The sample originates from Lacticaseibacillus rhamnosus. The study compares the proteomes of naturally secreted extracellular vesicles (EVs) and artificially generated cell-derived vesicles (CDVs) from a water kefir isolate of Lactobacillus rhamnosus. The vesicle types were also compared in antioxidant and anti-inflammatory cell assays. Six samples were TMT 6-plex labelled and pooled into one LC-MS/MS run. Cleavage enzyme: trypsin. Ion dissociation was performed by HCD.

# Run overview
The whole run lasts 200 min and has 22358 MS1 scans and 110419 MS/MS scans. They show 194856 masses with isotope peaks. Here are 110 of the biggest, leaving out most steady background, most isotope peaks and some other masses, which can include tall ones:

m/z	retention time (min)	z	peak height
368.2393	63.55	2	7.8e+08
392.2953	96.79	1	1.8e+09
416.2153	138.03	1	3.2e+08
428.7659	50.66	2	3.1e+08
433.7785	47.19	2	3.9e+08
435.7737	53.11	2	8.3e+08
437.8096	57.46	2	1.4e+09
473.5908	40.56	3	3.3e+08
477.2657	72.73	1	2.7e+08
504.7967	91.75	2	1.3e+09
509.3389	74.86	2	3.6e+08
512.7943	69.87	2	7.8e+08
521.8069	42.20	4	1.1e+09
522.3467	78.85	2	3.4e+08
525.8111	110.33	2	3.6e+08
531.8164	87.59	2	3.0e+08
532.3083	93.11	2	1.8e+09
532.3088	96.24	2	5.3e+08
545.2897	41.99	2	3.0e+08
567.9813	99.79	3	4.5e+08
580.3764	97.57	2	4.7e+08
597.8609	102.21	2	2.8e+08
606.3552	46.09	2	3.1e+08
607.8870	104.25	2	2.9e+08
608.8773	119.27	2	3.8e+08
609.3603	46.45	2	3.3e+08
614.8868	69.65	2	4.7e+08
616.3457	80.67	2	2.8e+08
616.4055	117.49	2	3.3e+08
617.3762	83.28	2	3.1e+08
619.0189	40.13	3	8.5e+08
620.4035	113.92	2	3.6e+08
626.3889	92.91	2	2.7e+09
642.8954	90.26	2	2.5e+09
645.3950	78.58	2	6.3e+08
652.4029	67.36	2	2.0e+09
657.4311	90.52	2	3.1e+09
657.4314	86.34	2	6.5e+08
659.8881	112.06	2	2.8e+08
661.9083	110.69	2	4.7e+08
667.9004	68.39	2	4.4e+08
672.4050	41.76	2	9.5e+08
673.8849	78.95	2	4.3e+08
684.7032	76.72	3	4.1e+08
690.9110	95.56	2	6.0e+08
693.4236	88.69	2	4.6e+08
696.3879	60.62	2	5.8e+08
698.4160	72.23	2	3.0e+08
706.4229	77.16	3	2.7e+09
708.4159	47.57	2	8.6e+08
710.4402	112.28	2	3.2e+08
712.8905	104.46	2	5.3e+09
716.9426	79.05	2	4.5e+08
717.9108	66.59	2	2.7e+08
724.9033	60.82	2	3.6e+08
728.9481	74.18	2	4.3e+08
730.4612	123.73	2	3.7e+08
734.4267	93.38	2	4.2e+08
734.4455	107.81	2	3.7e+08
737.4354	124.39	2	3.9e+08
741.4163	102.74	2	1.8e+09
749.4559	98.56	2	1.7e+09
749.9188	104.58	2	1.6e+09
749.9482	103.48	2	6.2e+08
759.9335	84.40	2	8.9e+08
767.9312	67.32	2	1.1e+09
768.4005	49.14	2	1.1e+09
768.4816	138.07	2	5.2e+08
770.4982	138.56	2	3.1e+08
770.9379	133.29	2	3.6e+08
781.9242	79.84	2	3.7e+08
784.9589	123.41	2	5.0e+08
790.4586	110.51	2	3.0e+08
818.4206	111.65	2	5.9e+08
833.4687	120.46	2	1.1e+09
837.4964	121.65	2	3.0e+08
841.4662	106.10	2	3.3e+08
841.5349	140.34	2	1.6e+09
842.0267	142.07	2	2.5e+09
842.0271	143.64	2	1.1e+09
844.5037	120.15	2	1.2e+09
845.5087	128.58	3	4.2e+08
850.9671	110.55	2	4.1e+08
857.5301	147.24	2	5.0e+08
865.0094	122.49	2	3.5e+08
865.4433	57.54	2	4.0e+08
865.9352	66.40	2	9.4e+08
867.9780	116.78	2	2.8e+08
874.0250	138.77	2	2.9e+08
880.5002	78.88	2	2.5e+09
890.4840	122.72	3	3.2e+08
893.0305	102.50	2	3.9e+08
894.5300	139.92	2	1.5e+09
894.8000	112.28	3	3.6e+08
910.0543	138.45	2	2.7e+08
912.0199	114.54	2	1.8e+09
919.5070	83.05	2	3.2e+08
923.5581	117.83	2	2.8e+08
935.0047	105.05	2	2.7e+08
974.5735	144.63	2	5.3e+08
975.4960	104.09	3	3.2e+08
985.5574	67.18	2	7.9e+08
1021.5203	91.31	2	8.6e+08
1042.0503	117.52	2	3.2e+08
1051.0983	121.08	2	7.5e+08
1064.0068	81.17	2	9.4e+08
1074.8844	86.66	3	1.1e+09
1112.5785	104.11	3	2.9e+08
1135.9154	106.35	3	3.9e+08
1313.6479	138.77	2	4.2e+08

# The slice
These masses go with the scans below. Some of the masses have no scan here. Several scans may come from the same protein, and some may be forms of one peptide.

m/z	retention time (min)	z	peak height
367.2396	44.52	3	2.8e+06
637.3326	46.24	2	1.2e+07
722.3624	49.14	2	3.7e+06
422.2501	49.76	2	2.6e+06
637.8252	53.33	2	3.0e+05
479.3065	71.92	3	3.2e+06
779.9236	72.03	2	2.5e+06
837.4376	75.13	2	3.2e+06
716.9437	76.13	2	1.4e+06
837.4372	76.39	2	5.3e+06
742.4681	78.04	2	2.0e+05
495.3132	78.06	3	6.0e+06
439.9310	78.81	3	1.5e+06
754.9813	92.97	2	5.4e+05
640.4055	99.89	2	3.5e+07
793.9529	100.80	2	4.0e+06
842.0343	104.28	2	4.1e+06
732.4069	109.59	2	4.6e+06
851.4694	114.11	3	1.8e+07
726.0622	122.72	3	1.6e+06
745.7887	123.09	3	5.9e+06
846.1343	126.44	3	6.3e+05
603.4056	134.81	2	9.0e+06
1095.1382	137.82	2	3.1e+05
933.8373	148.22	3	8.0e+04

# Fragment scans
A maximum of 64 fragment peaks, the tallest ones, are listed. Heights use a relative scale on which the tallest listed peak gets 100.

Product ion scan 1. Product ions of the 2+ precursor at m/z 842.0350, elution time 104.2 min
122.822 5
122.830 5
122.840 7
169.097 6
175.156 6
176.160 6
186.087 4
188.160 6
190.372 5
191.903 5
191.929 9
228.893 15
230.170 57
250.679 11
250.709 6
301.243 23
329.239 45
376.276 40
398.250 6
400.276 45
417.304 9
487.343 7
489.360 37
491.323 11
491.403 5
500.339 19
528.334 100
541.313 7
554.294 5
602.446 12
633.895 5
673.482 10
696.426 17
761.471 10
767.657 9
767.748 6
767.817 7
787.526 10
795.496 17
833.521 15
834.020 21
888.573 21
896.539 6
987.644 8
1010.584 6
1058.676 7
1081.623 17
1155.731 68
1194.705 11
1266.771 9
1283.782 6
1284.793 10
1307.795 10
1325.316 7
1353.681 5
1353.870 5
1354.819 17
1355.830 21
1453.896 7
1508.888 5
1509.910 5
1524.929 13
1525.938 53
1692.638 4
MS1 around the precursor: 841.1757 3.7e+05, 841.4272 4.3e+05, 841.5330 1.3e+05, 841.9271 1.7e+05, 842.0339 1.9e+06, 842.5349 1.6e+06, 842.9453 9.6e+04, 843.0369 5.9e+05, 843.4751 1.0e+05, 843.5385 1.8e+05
First choice: (tmt)-VAQPAVTNAILK(tmt)
Estimated probability: 99%
Not ruled out: none in contention
Ions assigned:
| m/z | ion |
|---|---|
| 376.28 | y1 |
| 489.36 | y2 |
| 602.45 | y3 |
| 673.48 | y4 |
| 787.53 | y5 |
| 888.57 | y6 |
| 987.64 | y7 |
| 1058.68 | y8 |
| 1155.73 | y9 |
| 1283.78 | y10 |
| 1354.82 | y11 |
| 329.24 | b1 |
| 400.28 | b2 |
| 528.33 | b3 |
| 696.43 | b5 |
| 795.50 | b6 |
| 896.54 | b7 |
| 1010.58 | b8 |
| 1081.62 | b9 |
| 1194.71 | b10 |
| 1307.80 | b11 |
| 1266.77 | y10-NH3 |
| 301.24 | a1 |
| 500.34 | a3 |
| 833.52 | parent-NH3^2 |
| 169.10 | int(PA) |
| 186.09 | int(NA) |
| 554.29 | int(PAVTNA) |
| 230.17 | whole tag |
| 834.02 | parent-NH3^2+i |
| 1355.83 | y11+i |

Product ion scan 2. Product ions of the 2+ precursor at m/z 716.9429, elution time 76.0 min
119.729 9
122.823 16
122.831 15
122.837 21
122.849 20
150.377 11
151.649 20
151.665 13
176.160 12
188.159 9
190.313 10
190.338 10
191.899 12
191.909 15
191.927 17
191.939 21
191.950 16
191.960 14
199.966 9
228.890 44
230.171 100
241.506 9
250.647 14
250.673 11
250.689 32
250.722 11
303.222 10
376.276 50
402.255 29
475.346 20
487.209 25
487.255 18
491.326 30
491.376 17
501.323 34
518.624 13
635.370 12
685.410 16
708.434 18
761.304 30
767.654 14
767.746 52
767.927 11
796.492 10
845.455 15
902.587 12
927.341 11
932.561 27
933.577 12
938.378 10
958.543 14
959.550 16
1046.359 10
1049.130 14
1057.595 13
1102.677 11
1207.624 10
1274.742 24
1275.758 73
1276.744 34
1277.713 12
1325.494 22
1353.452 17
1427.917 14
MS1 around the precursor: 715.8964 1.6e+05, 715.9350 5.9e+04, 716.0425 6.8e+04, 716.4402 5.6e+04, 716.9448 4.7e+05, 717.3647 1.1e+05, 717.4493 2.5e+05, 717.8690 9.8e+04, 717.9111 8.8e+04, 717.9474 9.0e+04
First choice: (tmt)-TAVSEQLVK(tmt)
Estimated probability: 99%
Not ruled out: none in contention
Ions assigned:
| m/z | ion |
|---|---|
| 376.28 | y1 |
| 475.35 | y2 |
| 932.56 | y6 |
| 1102.68 | y8 |
| 402.26 | b2 |
| 501.32 | b3 |
| 845.46 | b6 |
| 958.54 | b7 |
| 303.22 | a1 |
| 708.43 | parent-NH3^2 |
| 230.17 | whole tag |
| 959.55 | b7+i |

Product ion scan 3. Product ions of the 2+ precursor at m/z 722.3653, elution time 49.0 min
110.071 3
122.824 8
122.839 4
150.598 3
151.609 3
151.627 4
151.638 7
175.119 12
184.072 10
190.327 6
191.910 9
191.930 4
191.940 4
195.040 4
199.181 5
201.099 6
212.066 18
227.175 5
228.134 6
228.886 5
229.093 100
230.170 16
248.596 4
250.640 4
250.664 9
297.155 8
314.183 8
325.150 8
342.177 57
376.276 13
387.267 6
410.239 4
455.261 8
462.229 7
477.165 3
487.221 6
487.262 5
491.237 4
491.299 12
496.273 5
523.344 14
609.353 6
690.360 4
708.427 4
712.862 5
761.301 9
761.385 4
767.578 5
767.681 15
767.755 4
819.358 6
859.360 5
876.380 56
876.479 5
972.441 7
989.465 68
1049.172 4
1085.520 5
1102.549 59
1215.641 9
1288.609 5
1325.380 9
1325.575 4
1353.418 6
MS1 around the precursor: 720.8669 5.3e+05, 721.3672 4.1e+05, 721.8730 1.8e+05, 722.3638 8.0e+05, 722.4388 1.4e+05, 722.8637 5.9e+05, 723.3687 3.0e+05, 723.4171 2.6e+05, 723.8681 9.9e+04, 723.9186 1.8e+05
First choice: NNIILGNNETGER
Estimated probability: 99%
Not ruled out: none in contention
Ions assigned:
| m/z | ion |
|---|---|
| 175.12 | y1 |
| 462.23 | y4 |
| 819.36 | y7 |
| 876.38 | y8 |
| 989.47 | y9 |
| 1102.55 | y10 |
| 1215.64 | y11 |
| 229.09 | b2 |
| 342.18 | b3 |
| 455.26 | b4 |
| 859.36 | y8-NH3 |
| 972.44 | y9-NH3 |
| 1085.52 | y10-NH3 |
| 212.07 | b2-NH3 |
| 325.15 | b3-NH3 |
| 201.10 | a2 |
| 314.18 | a3 |
| 199.18 | int(II-CO) |
| 227.18 | int(II) |
| 228.13 | int(NI) |

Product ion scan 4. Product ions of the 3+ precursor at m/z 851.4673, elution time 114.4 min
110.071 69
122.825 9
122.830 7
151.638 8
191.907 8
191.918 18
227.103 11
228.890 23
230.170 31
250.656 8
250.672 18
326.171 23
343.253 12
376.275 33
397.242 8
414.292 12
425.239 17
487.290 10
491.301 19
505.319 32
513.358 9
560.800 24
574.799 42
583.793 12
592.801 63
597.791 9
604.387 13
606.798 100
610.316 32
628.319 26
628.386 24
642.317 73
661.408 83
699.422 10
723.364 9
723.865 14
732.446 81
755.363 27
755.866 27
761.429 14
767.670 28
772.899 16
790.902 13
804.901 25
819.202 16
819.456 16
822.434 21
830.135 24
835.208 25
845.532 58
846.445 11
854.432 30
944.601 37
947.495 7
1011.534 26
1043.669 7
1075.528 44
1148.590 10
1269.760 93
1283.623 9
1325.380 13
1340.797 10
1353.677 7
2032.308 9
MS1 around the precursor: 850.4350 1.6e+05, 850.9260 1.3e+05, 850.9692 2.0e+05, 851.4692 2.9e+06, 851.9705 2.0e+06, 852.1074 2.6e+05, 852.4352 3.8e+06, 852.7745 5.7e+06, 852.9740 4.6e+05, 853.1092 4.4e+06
First choice: (tmt)-IAVDAM(ox)GGDHAPEVVIAGVEK(tmt)
Estimated probability: 99%
Not ruled out: none in contention
Ions assigned:
| m/z | ion |
|---|---|
| 376.28 | y1 |
| 505.32 | y2 |
| 604.39 | y3 |
| 661.41 | y4 |
| 732.45 | y5 |
| 845.53 | y6 |
| 944.60 | y7 |
| 1043.67 | y8 |
| 1269.76 | y10 |
| 1340.80 | y11 |
| 343.25 | b1 |
| 414.29 | b2 |
| 513.36 | b3 |
| 628.39 | b4 |
| 699.42 | b5 |
| 1075.53 | b9 |
| 606.80 | b10^2 |
| 1283.62 | b11 |
| 642.32 | b11^2 |
| 755.36 | b13^2 |
| 804.90 | b14^2 |
| 854.43 | b15^2 |
| 1011.53 | b9-CH4SO |
| 1148.59 | b10-CH4SO |
| 597.79 | b10-H2O^2 |
| 830.14 | parent-CH4SO^3 |
| 227.10 | int(PE) |
| 326.17 | int(PEV) |
| 425.24 | int(PEVV) |
| 110.07 | imm H |
| 230.17 | whole tag |
| 755.87 | b13^2+i |

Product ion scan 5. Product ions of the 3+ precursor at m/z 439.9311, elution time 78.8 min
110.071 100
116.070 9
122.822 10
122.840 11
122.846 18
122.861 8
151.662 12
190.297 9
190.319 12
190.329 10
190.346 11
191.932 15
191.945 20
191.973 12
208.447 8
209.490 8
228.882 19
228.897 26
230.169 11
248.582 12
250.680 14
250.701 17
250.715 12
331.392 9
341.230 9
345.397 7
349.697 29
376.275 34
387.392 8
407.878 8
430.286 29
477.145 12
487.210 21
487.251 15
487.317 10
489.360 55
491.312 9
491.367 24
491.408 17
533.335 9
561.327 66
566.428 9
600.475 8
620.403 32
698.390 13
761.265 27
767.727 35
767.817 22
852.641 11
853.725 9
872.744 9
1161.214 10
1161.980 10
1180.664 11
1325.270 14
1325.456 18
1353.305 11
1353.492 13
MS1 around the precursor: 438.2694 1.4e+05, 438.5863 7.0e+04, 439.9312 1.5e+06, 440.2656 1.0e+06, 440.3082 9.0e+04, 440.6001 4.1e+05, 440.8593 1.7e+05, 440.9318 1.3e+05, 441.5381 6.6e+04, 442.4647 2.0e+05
First choice: (tmt)-TVMHMLK(tmt)
Estimated probability: 75%
Not ruled out: none in contention
Ions assigned:
| m/z | ion |
|---|---|
| 376.28 | y1 |
| 489.36 | y2 |
| 620.40 | y3 |
| 430.29 | b2 |
| 561.33 | b3 |
| 698.39 | b4 |
| 349.70 | b4^2 |
| 533.34 | a3 |
| 110.07 | imm H |
| 230.17 | whole tag |

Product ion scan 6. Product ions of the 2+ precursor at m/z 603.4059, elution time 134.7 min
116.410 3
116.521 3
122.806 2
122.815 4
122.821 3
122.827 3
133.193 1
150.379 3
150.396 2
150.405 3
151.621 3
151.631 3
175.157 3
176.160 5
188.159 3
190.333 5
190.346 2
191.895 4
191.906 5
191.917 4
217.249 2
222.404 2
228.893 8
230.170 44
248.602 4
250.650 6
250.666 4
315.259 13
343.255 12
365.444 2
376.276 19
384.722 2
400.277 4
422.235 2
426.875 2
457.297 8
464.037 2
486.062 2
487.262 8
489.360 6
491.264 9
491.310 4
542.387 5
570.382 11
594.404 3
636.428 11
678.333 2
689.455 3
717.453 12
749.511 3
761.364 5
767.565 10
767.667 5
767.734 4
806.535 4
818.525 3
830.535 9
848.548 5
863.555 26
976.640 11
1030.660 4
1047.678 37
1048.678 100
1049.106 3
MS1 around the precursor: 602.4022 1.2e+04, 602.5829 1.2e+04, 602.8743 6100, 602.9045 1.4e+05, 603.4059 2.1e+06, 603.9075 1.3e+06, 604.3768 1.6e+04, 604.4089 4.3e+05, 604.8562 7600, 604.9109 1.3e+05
First choice: (tmt)-LGGLFLK(tmt)
Estimated probability: 99%
Not ruled out: none in contention
Ions assigned:
| m/z | ion |
|---|---|
| 376.28 | y1 |
| 489.36 | y2 |
| 636.43 | y3 |
| 749.51 | y4 |
| 806.54 | y5 |
| 863.56 | y6 |
| 343.26 | b1 |
| 400.28 | b2 |
| 457.30 | b3 |
| 570.38 | b4 |
| 717.45 | b5 |
| 830.54 | b6 |
| 315.26 | a1 |
| 542.39 | a4 |
| 689.46 | a5 |
| 594.40 | parent-H2O^2 |
| 230.17 | whole tag |

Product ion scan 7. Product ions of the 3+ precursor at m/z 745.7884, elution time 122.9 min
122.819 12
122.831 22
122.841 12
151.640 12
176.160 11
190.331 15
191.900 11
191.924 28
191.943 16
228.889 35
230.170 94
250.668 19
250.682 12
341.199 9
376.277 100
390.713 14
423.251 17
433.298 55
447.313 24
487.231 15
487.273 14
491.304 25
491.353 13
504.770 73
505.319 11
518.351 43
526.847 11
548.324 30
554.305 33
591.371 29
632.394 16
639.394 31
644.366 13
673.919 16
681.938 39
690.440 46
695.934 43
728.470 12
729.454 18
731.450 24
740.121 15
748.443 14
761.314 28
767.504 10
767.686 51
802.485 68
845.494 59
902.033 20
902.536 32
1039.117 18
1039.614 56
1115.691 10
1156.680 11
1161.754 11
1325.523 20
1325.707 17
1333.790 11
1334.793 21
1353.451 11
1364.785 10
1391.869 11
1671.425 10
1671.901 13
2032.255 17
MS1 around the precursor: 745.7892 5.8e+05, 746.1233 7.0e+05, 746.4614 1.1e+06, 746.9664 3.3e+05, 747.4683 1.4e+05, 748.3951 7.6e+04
First choice: (tmt)-AIERPGLLPTLPTVDGK(tmt)
Estimated probability: 90%
Not ruled out: none in contention
Ions assigned:
| m/z | ion |
|---|---|
| 376.28 | y1 |
| 433.30 | y2 |
| 548.32 | y3 |
| 748.44 | y5 |
| 845.49 | y6 |
| 423.25 | y6^2 |
| 1156.68 | y9 |
| 639.39 | b10^2 |
| 695.93 | b11^2 |
| 902.03 | b15^2 |
| 902.54 | y15-H2O^2 |
| 740.12 | parent-NH3^3 |
| 230.17 | whole tag |
Likely co-fragmented peptide: (tmt)-FTLVPVTEK(tmt) [z=2] - y2 505.32, b3 591.37, b4 690.44, y5 802.49, y8 1115.69

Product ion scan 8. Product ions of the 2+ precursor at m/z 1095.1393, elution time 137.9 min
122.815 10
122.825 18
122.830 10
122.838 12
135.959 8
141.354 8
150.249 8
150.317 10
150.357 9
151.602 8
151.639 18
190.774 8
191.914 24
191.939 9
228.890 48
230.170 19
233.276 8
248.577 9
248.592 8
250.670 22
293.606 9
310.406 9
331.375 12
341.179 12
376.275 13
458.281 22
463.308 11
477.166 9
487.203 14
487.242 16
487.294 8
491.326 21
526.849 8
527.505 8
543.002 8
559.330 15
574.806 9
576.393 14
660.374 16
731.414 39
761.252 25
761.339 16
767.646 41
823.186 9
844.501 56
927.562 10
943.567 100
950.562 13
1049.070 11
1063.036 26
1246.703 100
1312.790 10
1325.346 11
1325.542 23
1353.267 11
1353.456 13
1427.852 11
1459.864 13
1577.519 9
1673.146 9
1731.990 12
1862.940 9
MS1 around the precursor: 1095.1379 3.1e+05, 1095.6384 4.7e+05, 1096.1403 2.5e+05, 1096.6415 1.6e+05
First choice: (tmt)-LDTTALVPAQTAAMISK(tmt)
Estimated probability: 99%
Not ruled out: none in contention
Ions assigned:
| m/z | ion |
|---|---|
| 376.28 | y1 |
| 463.31 | y2 |
| 576.39 | y3 |
| 950.56 | y7 |
| 1246.70 | y10 |
| 1731.99 | y15 |
| 458.28 | b2 |
| 559.33 | b3 |
| 660.37 | b4 |
| 731.41 | b5 |
| 844.50 | b6 |
| 943.57 | b7 |
| 230.17 | whole tag |

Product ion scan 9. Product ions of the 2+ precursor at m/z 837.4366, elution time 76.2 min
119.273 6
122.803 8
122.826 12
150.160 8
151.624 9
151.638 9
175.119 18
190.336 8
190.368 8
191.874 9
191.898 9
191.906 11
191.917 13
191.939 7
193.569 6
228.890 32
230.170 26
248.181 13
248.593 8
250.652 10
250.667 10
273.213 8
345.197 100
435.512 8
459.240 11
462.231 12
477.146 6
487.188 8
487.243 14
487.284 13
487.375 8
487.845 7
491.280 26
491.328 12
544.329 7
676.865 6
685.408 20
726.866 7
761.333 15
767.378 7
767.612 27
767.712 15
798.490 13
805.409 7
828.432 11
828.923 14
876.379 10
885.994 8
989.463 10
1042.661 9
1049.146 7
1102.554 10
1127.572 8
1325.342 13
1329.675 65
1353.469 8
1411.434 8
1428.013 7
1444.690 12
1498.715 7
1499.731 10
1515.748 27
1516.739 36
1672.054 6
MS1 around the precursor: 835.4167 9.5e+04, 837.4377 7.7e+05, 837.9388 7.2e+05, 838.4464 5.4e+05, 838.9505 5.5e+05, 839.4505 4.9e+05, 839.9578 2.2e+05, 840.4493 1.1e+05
Relative to scan 3, this peptide measures about 230.14 Da heavier. The peaks in common include scan 3's y1, y4, y8, y9 and y10. Shifted by that mass: scan 3's b2 to 459.24, b4 to 685.41.
First choice: (tmt)-N(deam)NIILGNNETGER
Estimated probability: 99%
Not ruled out: none in contention
Ions assigned:
| m/z | ion |
|---|---|
| 175.12 | y1 |
| 462.23 | y4 |
| 876.38 | y8 |
| 989.46 | y9 |
| 1102.55 | y10 |
| 1329.68 | y12 |
| 345.20 | b1 |
| 459.24 | b2 |
| 685.41 | b4 |
| 798.49 | b5 |
| 544.33 | a3 |
| 828.43 | parent-H2O^2 |
| 828.92 | parent-NH3^2 |
| 230.17 | whole tag |

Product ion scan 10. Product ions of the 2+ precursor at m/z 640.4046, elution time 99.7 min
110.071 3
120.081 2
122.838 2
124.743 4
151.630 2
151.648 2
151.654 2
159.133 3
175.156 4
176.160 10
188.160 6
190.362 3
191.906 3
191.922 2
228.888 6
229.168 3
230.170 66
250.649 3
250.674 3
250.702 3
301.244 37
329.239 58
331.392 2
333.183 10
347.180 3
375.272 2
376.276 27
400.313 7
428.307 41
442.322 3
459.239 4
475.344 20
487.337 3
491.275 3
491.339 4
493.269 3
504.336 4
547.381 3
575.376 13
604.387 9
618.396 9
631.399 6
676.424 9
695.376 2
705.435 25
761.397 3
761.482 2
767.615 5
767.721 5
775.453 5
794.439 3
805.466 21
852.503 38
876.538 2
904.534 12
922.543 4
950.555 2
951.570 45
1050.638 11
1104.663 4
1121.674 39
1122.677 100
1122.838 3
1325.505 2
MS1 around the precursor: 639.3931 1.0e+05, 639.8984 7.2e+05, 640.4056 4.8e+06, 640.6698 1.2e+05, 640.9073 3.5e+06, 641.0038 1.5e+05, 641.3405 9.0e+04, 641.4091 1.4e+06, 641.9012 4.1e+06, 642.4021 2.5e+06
First choice: (tmt)-VVFTEVK(tmt)
Estimated probability: 99%
Not ruled out: none in contention
Ions assigned:
| m/z | ion |
|---|---|
| 376.28 | y1 |
| 475.34 | y2 |
| 604.39 | y3 |
| 705.44 | y4 |
| 852.50 | y5 |
| 951.57 | y6 |
| 329.24 | b1 |
| 428.31 | b2 |
| 575.38 | b3 |
| 676.42 | b4 |
| 805.47 | b5 |
| 904.53 | b6 |
| 301.24 | a1 |
| 400.31 | a2 |
| 547.38 | a3 |
| 876.54 | a6 |
| 631.40 | parent-H2O^2 |
| 120.08 | imm F |
| 230.17 | whole tag |

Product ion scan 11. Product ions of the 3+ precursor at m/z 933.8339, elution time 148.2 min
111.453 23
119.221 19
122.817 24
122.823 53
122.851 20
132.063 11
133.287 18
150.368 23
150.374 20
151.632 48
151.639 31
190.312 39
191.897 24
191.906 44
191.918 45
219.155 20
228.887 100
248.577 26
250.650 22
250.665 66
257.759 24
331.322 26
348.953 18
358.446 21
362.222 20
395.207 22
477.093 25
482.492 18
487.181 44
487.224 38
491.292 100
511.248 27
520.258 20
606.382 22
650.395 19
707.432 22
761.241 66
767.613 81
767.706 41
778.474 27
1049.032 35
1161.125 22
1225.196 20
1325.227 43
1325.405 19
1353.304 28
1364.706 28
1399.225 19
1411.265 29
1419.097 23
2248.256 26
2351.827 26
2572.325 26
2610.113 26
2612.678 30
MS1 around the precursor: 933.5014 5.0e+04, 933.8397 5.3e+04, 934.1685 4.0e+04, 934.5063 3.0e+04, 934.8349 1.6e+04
First choice: (tmt)-AHGAADADTVYYTLLQTATMVK(tmt) with an M+1 precursor
Estimated probability: 60%
Not ruled out: none in contention
Ions assigned:
| m/z | ion |
|---|---|
| 606.38 | y3 |
| 707.43 | y4 |
| 778.47 | y5 |
| 520.26 | b9^2 |
| 511.25 | b9-H2O^2 |

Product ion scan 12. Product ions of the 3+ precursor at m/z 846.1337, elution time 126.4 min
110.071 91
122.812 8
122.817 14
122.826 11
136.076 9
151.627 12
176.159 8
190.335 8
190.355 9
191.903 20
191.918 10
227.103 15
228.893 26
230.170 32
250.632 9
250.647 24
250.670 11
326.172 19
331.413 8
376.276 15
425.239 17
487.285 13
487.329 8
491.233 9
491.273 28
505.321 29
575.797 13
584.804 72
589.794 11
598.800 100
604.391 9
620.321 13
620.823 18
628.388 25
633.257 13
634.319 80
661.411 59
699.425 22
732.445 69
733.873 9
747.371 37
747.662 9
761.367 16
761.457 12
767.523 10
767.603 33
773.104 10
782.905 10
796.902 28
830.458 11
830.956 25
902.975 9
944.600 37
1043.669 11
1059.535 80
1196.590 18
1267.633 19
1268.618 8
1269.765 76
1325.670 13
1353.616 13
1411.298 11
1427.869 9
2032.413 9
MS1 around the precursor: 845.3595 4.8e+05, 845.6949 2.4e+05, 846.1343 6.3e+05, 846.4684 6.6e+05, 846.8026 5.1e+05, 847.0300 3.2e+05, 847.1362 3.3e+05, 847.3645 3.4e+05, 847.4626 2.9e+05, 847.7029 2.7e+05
Relative to scan 4, this peptide measures about 16.00 Da lighter. Recurring here: scan 4's y1, y2, y3, y4, y5, y7, y8 and y10. Moved by the same mass, divided by the ion's charge: scan 4's b9 to 1059.54, b10^2 to 598.80, b11 to 1267.63, b11^2 to 634.32, b13^2 to 747.37.
First choice: (tmt)-IAVDAMGGDHAPEVVIAGVEK(tmt)
Estimated probability: 99%
Not ruled out: none in contention
Ions assigned:
| m/z | ion |
|---|---|
| 376.28 | y1 |
| 505.32 | y2 |
| 604.39 | y3 |
| 661.41 | y4 |
| 732.45 | y5 |
| 944.60 | y7 |
| 1043.67 | y8 |
| 1269.77 | y10 |
| 628.39 | b4 |
| 699.43 | b5 |
| 830.46 | b6 |
| 1059.54 | b9 |
| 1196.59 | b10 |
| 598.80 | b10^2 |
| 1267.63 | b11 |
| 634.32 | b11^2 |
| 747.37 | b13^2 |
| 796.90 | b14^2 |
| 902.98 | b16^2 |
| 589.79 | b10-H2O^2 |
| 227.10 | int(PE) |
| 326.17 | int(PEV) |
| 425.24 | int(PEVV) |
| 110.07 | imm H |
| 230.17 | whole tag |

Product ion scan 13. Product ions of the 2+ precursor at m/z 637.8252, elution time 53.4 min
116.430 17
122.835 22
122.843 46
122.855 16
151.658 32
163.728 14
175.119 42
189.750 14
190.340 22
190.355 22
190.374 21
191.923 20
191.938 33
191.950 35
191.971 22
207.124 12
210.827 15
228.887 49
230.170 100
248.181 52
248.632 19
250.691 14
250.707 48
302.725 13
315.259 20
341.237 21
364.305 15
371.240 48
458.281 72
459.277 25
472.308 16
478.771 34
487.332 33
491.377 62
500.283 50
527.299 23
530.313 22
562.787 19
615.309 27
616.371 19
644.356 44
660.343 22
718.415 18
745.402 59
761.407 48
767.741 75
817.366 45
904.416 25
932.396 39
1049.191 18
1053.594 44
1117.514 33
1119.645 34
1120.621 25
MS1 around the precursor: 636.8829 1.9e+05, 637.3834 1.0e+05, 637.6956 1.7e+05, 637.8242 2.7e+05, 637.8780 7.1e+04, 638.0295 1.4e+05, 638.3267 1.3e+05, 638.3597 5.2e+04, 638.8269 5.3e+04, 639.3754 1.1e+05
First choice: (tmt)-IN(deam)SDDEPVR
Estimated probability: 99%
Not ruled out: none in contention
Ions assigned:
| m/z | ion |
|---|---|
| 175.12 | y1 |
| 371.24 | y3 |
| 500.28 | y4 |
| 615.31 | y5 |
| 817.37 | y7 |
| 932.40 | y8 |
| 458.28 | b2 |
| 660.34 | b4 |
| 904.42 | b6 |
| 527.30 | b3-H2O |
| 315.26 | a1 |
| 230.17 | whole tag |

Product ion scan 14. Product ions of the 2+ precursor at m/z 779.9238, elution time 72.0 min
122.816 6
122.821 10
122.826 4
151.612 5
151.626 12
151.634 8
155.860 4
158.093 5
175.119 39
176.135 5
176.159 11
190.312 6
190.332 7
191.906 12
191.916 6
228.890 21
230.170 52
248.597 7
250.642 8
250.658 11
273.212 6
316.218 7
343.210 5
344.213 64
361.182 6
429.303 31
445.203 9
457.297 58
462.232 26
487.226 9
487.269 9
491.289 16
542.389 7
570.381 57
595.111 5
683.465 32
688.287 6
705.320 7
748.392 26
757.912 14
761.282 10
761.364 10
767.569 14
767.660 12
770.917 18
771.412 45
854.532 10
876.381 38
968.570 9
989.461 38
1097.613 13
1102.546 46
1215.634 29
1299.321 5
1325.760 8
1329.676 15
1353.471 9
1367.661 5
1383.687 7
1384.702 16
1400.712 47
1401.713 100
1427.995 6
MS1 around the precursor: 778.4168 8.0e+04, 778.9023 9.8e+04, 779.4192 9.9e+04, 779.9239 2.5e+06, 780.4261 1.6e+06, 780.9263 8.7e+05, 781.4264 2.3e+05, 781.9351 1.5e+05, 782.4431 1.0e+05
Against scan 3, this peptide measures about 115.12 Da heavier. The peaks in common include that scan's y1, y4, y8, y9, y10 and y11. Moved by the same mass: that scan's b2 to 344.21 (b1 here), b3 to 457.30 (b2 here), b4 to 570.38 (b3 here).
First choice: (tmt)-NIILGNNETGER
Estimated probability: 99%
Not ruled out: none in contention
Ions assigned:
| m/z | ion |
|---|---|
| 175.12 | y1 |
| 361.18 | y3 |
| 462.23 | y4 |
| 705.32 | y6 |
| 876.38 | y8 |
| 989.46 | y9 |
| 1102.55 | y10 |
| 1215.63 | y11 |
| 344.21 | b1 |
| 457.30 | b2 |
| 570.38 | b3 |
| 683.47 | b4 |
| 854.53 | b6 |
| 968.57 | b7 |
| 1097.61 | b8 |
| 158.09 | y1-NH3 |
| 445.20 | y4-NH3 |
| 688.29 | y6-NH3 |
| 316.22 | a1 |
| 429.30 | a2 |
| 542.39 | a3 |
| 770.92 | parent-H2O^2 |
| 771.41 | parent-NH3^2 |
| 230.17 | whole tag |

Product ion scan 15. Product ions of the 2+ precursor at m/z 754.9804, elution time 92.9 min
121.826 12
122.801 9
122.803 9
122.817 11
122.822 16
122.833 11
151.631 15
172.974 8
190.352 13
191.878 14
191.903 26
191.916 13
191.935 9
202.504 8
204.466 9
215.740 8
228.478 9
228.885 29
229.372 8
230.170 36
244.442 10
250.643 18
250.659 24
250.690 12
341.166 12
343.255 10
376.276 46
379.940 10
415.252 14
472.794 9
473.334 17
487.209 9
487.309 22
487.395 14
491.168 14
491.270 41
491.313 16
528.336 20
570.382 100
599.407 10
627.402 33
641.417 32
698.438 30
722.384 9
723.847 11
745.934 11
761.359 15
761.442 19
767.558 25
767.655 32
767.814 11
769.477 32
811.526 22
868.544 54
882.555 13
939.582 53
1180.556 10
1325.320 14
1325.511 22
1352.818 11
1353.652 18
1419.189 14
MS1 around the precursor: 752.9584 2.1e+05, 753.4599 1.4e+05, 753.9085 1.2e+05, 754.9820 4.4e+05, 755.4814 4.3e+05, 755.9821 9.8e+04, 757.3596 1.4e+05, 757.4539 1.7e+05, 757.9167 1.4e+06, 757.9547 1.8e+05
First choice: (tmt)-GQLVAAVAPPK(tmt)
Estimated probability: 99%
Not ruled out: none in contention
Ions assigned:
| m/z | ion |
|---|---|
| 376.28 | y1 |
| 473.33 | y2 |
| 570.38 | y3 |
| 641.42 | y4 |
| 811.53 | y6 |
| 882.56 | y7 |
| 491.31 | y8^2 |
| 415.25 | b2 |
| 528.34 | b3 |
| 627.40 | b4 |
| 698.44 | b5 |
| 769.48 | b6 |
| 868.54 | b7 |
| 939.58 | b8 |
| 599.41 | a4 |
| 230.17 | whole tag |

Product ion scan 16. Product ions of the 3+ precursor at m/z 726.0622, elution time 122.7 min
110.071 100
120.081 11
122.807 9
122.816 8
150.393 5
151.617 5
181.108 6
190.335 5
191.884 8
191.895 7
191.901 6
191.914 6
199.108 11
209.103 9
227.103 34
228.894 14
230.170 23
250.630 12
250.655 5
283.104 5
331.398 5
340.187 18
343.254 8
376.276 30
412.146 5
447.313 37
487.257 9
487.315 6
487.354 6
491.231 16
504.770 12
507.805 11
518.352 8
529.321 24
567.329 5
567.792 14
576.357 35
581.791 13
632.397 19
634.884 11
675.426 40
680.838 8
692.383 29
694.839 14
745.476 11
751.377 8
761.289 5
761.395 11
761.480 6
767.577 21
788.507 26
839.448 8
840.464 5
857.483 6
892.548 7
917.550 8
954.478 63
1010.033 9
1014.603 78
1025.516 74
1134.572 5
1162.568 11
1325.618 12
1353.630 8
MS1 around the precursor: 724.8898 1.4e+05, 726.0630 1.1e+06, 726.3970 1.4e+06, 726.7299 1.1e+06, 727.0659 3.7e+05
First choice: (tmt)-LADYFDAHPEIVEAK(tmt)
Estimated probability: 99%
Not ruled out: none in contention
Ions assigned:
| m/z | ion |
|---|---|
| 376.28 | y1 |
| 447.31 | y2 |
| 576.36 | y3 |
| 675.43 | y4 |
| 788.51 | y5 |
| 917.55 | y6 |
| 1014.60 | y7 |
| 507.81 | y7^2 |
| 343.25 | b1 |
| 529.32 | b3 |
| 692.38 | b4 |
| 839.45 | b5 |
| 954.48 | b6 |
| 1025.52 | b7 |
| 1162.57 | b8 |
| 581.79 | b8^2 |
| 694.84 | b10^2 |
| 751.38 | b11^2 |
| 567.33 | y8-H2O^2 |
| 1134.57 | a8 |
| 181.11 | int(AH-CO) |
| 199.11 | int(PE-CO) |
| 209.10 | int(AH) |
| 227.10 | int(PE) |
| 340.19 | int(PEI) |
| 110.07 | imm H |
| 120.08 | imm F |
| 230.17 | whole tag |

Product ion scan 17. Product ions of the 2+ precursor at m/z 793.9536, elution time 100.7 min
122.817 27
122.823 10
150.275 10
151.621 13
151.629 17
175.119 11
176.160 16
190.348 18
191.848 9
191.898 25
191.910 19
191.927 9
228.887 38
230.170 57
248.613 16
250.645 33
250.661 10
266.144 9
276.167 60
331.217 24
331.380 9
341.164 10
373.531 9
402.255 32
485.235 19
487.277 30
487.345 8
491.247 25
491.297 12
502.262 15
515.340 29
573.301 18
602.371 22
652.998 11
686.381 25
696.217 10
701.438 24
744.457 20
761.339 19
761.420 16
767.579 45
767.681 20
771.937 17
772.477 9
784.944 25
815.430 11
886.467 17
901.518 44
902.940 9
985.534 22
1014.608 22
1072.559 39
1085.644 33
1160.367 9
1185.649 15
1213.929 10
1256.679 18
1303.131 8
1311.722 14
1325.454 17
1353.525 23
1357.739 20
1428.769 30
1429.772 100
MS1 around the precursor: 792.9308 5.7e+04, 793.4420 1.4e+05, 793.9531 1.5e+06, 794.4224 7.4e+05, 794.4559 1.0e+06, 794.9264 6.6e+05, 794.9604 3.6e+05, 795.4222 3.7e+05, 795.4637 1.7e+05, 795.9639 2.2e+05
First choice: (tmt)-TALSVAEIAPETR
Estimated probability: 99%
Not ruled out: none in contention
Ions assigned:
| m/z | ion |
|---|---|
| 175.12 | y1 |
| 276.17 | y2 |
| 502.26 | y4 |
| 573.30 | y5 |
| 686.38 | y6 |
| 815.43 | y7 |
| 886.47 | y8 |
| 985.53 | y9 |
| 1072.56 | y10 |
| 1185.65 | y11 |
| 1256.68 | y12 |
| 331.22 | b1 |
| 402.26 | b2 |
| 515.34 | b3 |
| 602.37 | b4 |
| 701.44 | b5 |
| 772.48 | b6 |
| 901.52 | b7 |
| 1014.61 | b8 |
| 1085.64 | b9 |
| 1311.72 | b11 |
| 485.24 | y4-NH3 |
| 487.35 | a3 |
| 784.94 | parent-H2O^2 |
| 230.17 | whole tag |

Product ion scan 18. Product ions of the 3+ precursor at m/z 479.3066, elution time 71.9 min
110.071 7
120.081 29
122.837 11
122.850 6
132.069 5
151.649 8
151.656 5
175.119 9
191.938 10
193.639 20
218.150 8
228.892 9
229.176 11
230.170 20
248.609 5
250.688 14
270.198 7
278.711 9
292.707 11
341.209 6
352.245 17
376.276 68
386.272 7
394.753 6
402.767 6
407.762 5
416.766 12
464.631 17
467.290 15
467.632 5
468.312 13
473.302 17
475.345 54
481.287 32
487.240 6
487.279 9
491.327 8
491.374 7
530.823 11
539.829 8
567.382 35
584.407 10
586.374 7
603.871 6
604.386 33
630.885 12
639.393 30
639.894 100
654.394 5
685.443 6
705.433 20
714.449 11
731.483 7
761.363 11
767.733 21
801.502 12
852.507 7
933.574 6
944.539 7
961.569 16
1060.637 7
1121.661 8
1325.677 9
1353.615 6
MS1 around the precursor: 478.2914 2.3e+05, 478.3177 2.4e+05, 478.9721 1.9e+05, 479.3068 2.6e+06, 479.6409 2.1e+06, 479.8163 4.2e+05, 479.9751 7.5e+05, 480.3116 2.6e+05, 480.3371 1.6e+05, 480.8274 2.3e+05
Against scan 10, this peptide measures about 156.10 Da heavier. The peaks in common include that scan's y1, y2, y3, y4 and y5. Shifted by that mass: scan 10's b2 to 584.41 (b3 here), b3 to 731.48 (b4 here), b5 to 961.57 (b6 here), b6 to 1060.64 (b7 here).
First choice: (tmt)-RVVFTEVK(tmt)
Estimated probability: 99%
Not ruled out: none in contention
Ions assigned:
| m/z | ion |
|---|---|
| 376.28 | y1 |
| 475.35 | y2 |
| 604.39 | y3 |
| 705.43 | y4 |
| 852.51 | y5 |
| 386.27 | b1 |
| 193.64 | b1^2 |
| 584.41 | b3 |
| 292.71 | b3^2 |
| 731.48 | b4 |
| 416.77 | b5^2 |
| 961.57 | b6 |
| 481.29 | b6^2 |
| 1060.64 | b7 |
| 530.82 | b7^2 |
| 586.37 | y3-H2O |
| 467.29 | y6-H2O^2 |
| 468.31 | b2-NH3 |
| 567.38 | b3-NH3 |
| 714.45 | b4-NH3 |
| 407.76 | b5-H2O^2 |
| 944.54 | b6-NH3 |
| 933.57 | a6 |
| 473.30 | parent-H2O^3 |
| 120.08 | imm F |
| 230.17 | whole tag |

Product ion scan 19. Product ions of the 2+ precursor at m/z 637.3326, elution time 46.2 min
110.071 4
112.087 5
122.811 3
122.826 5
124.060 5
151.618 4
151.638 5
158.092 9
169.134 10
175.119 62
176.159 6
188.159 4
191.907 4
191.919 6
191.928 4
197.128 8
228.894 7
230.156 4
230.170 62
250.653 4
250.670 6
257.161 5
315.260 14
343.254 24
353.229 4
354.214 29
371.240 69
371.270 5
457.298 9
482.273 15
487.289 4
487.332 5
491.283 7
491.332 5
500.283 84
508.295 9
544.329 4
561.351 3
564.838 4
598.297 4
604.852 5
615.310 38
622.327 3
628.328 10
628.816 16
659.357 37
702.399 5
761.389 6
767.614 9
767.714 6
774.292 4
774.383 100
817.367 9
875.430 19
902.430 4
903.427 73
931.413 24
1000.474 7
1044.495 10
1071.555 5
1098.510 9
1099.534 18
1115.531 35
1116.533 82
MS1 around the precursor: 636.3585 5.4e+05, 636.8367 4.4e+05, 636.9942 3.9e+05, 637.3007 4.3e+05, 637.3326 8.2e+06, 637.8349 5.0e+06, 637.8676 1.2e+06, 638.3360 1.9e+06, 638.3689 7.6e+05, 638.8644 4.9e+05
Relative to scan 13, the neutral mass is about 0.99 Da lighter. The peaks in common include that scan's y1, y3, y4, y5 and y7. Shifted by that mass: scan 13's b2 to 457.30, b4 to 659.36, b6 to 903.43, y8 to 931.41.
First choice: (tmt)-INSDDEPVR
Estimated probability: 99%
Not ruled out: none in contention
Ions assigned:
| m/z | ion |
|---|---|
| 175.12 | y1 |
| 371.24 | y3 |
| 500.28 | y4 |
| 615.31 | y5 |
| 817.37 | y7 |
| 931.41 | y8 |
| 343.25 | b1 |
| 457.30 | b2 |
| 544.33 | b3 |
| 659.36 | b4 |
| 774.38 | b5 |
| 903.43 | b6 |
| 1000.47 | b7 |
| 158.09 | y1-NH3 |
| 257.16 | y2-NH3 |
| 353.23 | y3-H2O |
| 354.21 | y3-NH3 |
| 482.27 | y4-H2O |
| 315.26 | a1 |
| 875.43 | a6 |
| 628.33 | parent-H2O^2 |
| 628.82 | parent-NH3^2 |
| 169.13 | int(PV-CO) |
| 197.13 | int(PV) |
| 112.09 | imm R-NH3 |
| 230.17 | whole tag |

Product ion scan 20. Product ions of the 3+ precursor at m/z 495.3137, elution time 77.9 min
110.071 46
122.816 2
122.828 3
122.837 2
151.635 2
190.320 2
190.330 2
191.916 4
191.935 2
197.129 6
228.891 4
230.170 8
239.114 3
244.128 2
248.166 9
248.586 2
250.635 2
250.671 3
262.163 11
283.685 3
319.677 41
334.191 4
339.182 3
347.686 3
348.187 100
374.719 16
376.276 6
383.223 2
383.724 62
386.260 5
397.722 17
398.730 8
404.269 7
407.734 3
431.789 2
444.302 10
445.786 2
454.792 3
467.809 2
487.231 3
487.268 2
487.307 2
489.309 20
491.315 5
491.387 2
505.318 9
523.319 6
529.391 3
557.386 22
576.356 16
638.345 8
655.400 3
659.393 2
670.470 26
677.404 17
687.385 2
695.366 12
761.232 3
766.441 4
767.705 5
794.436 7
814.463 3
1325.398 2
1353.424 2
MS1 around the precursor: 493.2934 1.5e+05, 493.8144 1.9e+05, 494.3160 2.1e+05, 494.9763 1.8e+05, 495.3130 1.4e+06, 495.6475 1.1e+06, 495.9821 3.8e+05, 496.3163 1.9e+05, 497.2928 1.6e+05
First choice: (tmt)-LTIIHTAEK(tmt)
Estimated probability: 99%
Not ruled out: none in contention
Ions assigned:
| m/z | ion |
|---|---|
| 376.28 | y1 |
| 505.32 | y2 |
| 576.36 | y3 |
| 677.40 | y4 |
| 814.46 | y5 |
| 407.73 | y5^2 |
| 444.30 | b2 |
| 557.39 | b3 |
| 670.47 | b4 |
| 404.27 | b5^2 |
| 454.79 | b6^2 |
| 487.31 | y2-H2O |
| 659.39 | y4-H2O |
| 398.73 | y5-H2O^2 |
| 445.79 | b6-H2O^2 |
| 529.39 | a3 |
| 489.31 | parent-H2O^3 |
| 110.07 | imm H |
| 230.17 | whole tag |

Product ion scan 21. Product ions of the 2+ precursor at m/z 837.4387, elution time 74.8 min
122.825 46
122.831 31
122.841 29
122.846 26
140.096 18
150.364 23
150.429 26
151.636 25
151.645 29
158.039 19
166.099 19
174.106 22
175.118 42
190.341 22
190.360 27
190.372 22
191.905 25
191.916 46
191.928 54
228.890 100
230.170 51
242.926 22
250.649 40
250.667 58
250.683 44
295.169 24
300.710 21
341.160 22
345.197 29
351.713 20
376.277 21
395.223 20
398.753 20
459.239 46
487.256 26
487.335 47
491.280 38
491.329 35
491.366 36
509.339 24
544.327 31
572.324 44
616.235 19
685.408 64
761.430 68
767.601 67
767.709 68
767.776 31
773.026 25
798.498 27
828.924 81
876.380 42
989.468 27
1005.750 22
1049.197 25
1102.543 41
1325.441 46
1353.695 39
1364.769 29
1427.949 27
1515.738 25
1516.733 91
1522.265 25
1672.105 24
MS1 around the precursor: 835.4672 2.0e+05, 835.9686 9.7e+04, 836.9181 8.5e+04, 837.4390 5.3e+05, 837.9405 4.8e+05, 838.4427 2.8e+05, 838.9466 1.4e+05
Same precursor as scan 9. Recurring here: scan 9's b1, b2, b4, b5, y1, y8, y9 and y10.
First choice: (tmt)-N(deam)NIILGNNETGER
Estimated probability: 95%
Not ruled out: none in contention
Ions assigned:
| m/z | ion |
|---|---|
| 175.12 | y1 |
| 876.38 | y8 |
| 989.47 | y9 |
| 1102.54 | y10 |
| 345.20 | b1 |
| 459.24 | b2 |
| 572.32 | b3 |
| 685.41 | b4 |
| 798.50 | b5 |
| 1353.70 | b11-NH3 |
| 544.33 | a3 |
| 828.92 | parent-NH3^2 |
| 230.17 | whole tag |

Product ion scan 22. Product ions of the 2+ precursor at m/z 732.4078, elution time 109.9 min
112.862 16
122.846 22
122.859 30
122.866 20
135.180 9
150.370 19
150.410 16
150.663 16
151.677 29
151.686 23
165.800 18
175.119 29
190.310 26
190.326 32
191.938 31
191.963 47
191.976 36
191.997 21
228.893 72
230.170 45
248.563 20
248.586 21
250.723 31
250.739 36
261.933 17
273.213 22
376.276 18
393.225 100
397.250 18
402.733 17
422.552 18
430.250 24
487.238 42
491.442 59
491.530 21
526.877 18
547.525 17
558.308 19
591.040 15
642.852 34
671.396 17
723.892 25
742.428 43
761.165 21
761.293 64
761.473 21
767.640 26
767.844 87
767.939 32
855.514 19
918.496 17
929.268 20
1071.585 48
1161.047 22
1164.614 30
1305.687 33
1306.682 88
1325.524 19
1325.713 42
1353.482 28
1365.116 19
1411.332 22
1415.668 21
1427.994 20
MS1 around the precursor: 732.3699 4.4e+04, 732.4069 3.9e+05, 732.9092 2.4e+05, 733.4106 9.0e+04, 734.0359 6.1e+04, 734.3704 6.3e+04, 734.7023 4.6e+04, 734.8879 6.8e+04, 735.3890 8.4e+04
First choice: (tmt)-AEQLAITDFAR
Estimated probability: 99%
Not ruled out: none in contention
Ions assigned:
| m/z | ion |
|---|---|
| 175.12 | y1 |
| 393.23 | y3 |
| 430.25 | b2 |
| 558.31 | b3 |
| 671.40 | b4 |
| 742.43 | b5 |
| 855.51 | b6 |
| 1071.59 | b8 |
| 273.21 | a1 |
| 723.89 | parent-NH3^2 |
| 230.17 | whole tag |

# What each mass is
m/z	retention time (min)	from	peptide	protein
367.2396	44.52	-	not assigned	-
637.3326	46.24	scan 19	(tmt)-INSDDEPVR	plsX
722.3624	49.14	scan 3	NNIILGNNETGER	rpmG
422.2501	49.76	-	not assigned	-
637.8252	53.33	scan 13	(tmt)-IN(deam)SDDEPVR	plsX
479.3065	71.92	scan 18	(tmt)-RVVFTEVK(tmt)	rpmG
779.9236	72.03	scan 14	(tmt)-NIILGNNETGER	rpmG
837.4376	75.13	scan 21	(tmt)-N(deam)NIILGNNETGER	rpmG
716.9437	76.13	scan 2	(tmt)-TAVSEQLVK(tmt)	AAA family ATPase (A0A180BWU8)
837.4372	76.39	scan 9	(tmt)-N(deam)NIILGNNETGER	rpmG
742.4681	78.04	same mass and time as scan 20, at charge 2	(tmt)-LTIIHTAEK(tmt)	plsX
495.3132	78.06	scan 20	(tmt)-LTIIHTAEK(tmt)	plsX
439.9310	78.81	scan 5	(tmt)-TVMHMLK(tmt) (uncertain)	plsX, if the peptide is right
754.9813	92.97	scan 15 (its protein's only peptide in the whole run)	(tmt)-GQLVAAVAPPK(tmt)	Class I SAM-dependent methyltransferase (A0AB74IAV4) (rests on one peptide)
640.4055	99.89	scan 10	(tmt)-VVFTEVK(tmt)	rpmG
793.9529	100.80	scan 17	(tmt)-TALSVAEIAPETR	rsmA
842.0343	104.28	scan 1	(tmt)-VAQPAVTNAILK(tmt)	rsmA
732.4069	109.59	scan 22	(tmt)-AEQLAITDFAR	rsmA
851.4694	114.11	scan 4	(tmt)-IAVDAM(ox)GGDHAPEVVIAGVEK(tmt)	plsX
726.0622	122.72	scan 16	(tmt)-LADYFDAHPEIVEAK(tmt)	plsX
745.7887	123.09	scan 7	(tmt)-AIERPGLLPTLPTVDGK(tmt)	plsX
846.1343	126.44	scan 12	(tmt)-IAVDAMGGDHAPEVVIAGVEK(tmt)	plsX
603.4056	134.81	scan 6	(tmt)-LGGLFLK(tmt)	plsX
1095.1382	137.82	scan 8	(tmt)-LDTTALVPAQTAAMISK(tmt)	AAA family ATPase (A0A180BWU8)
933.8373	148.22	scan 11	(tmt)-AHGAADADTVYYTLLQTATMVK(tmt) with an M+1 precursor (uncertain)	plsX, if the peptide is right

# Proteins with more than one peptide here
- Scans 1, 17 and 22: 3 peptides of Ribosomal RNA small subunit methyltransferase A (rsmA, A0AB74I9P9). These scans cover residues 7-18 and 259-282 of its 296 residues.
- Scans 2 and 8: 2 peptides of AAA family ATPase (BWR10_08965, A0A180BWU8). These scans cover residues 6-14 and 137-153 of its 156 residues.
- Scans 3, 9, 10, 14, 18 and 21: 4 peptides of Large ribosomal subunit protein bL33 (rpmG, A0A0E3CP03). These scans cover residues 3-15 and 42-49 of its 49 residues.
- Scans 4, 6, 7, 12, 13, 16, 19 and 20: 6 peptides of Phosphate acyltransferase (plsX, A0A508Z506). These scans cover residues 3-23, 52-69, 116-132, 258-264 and 322-336 of its 341 residues. Scans 5 and 11 may belong here too.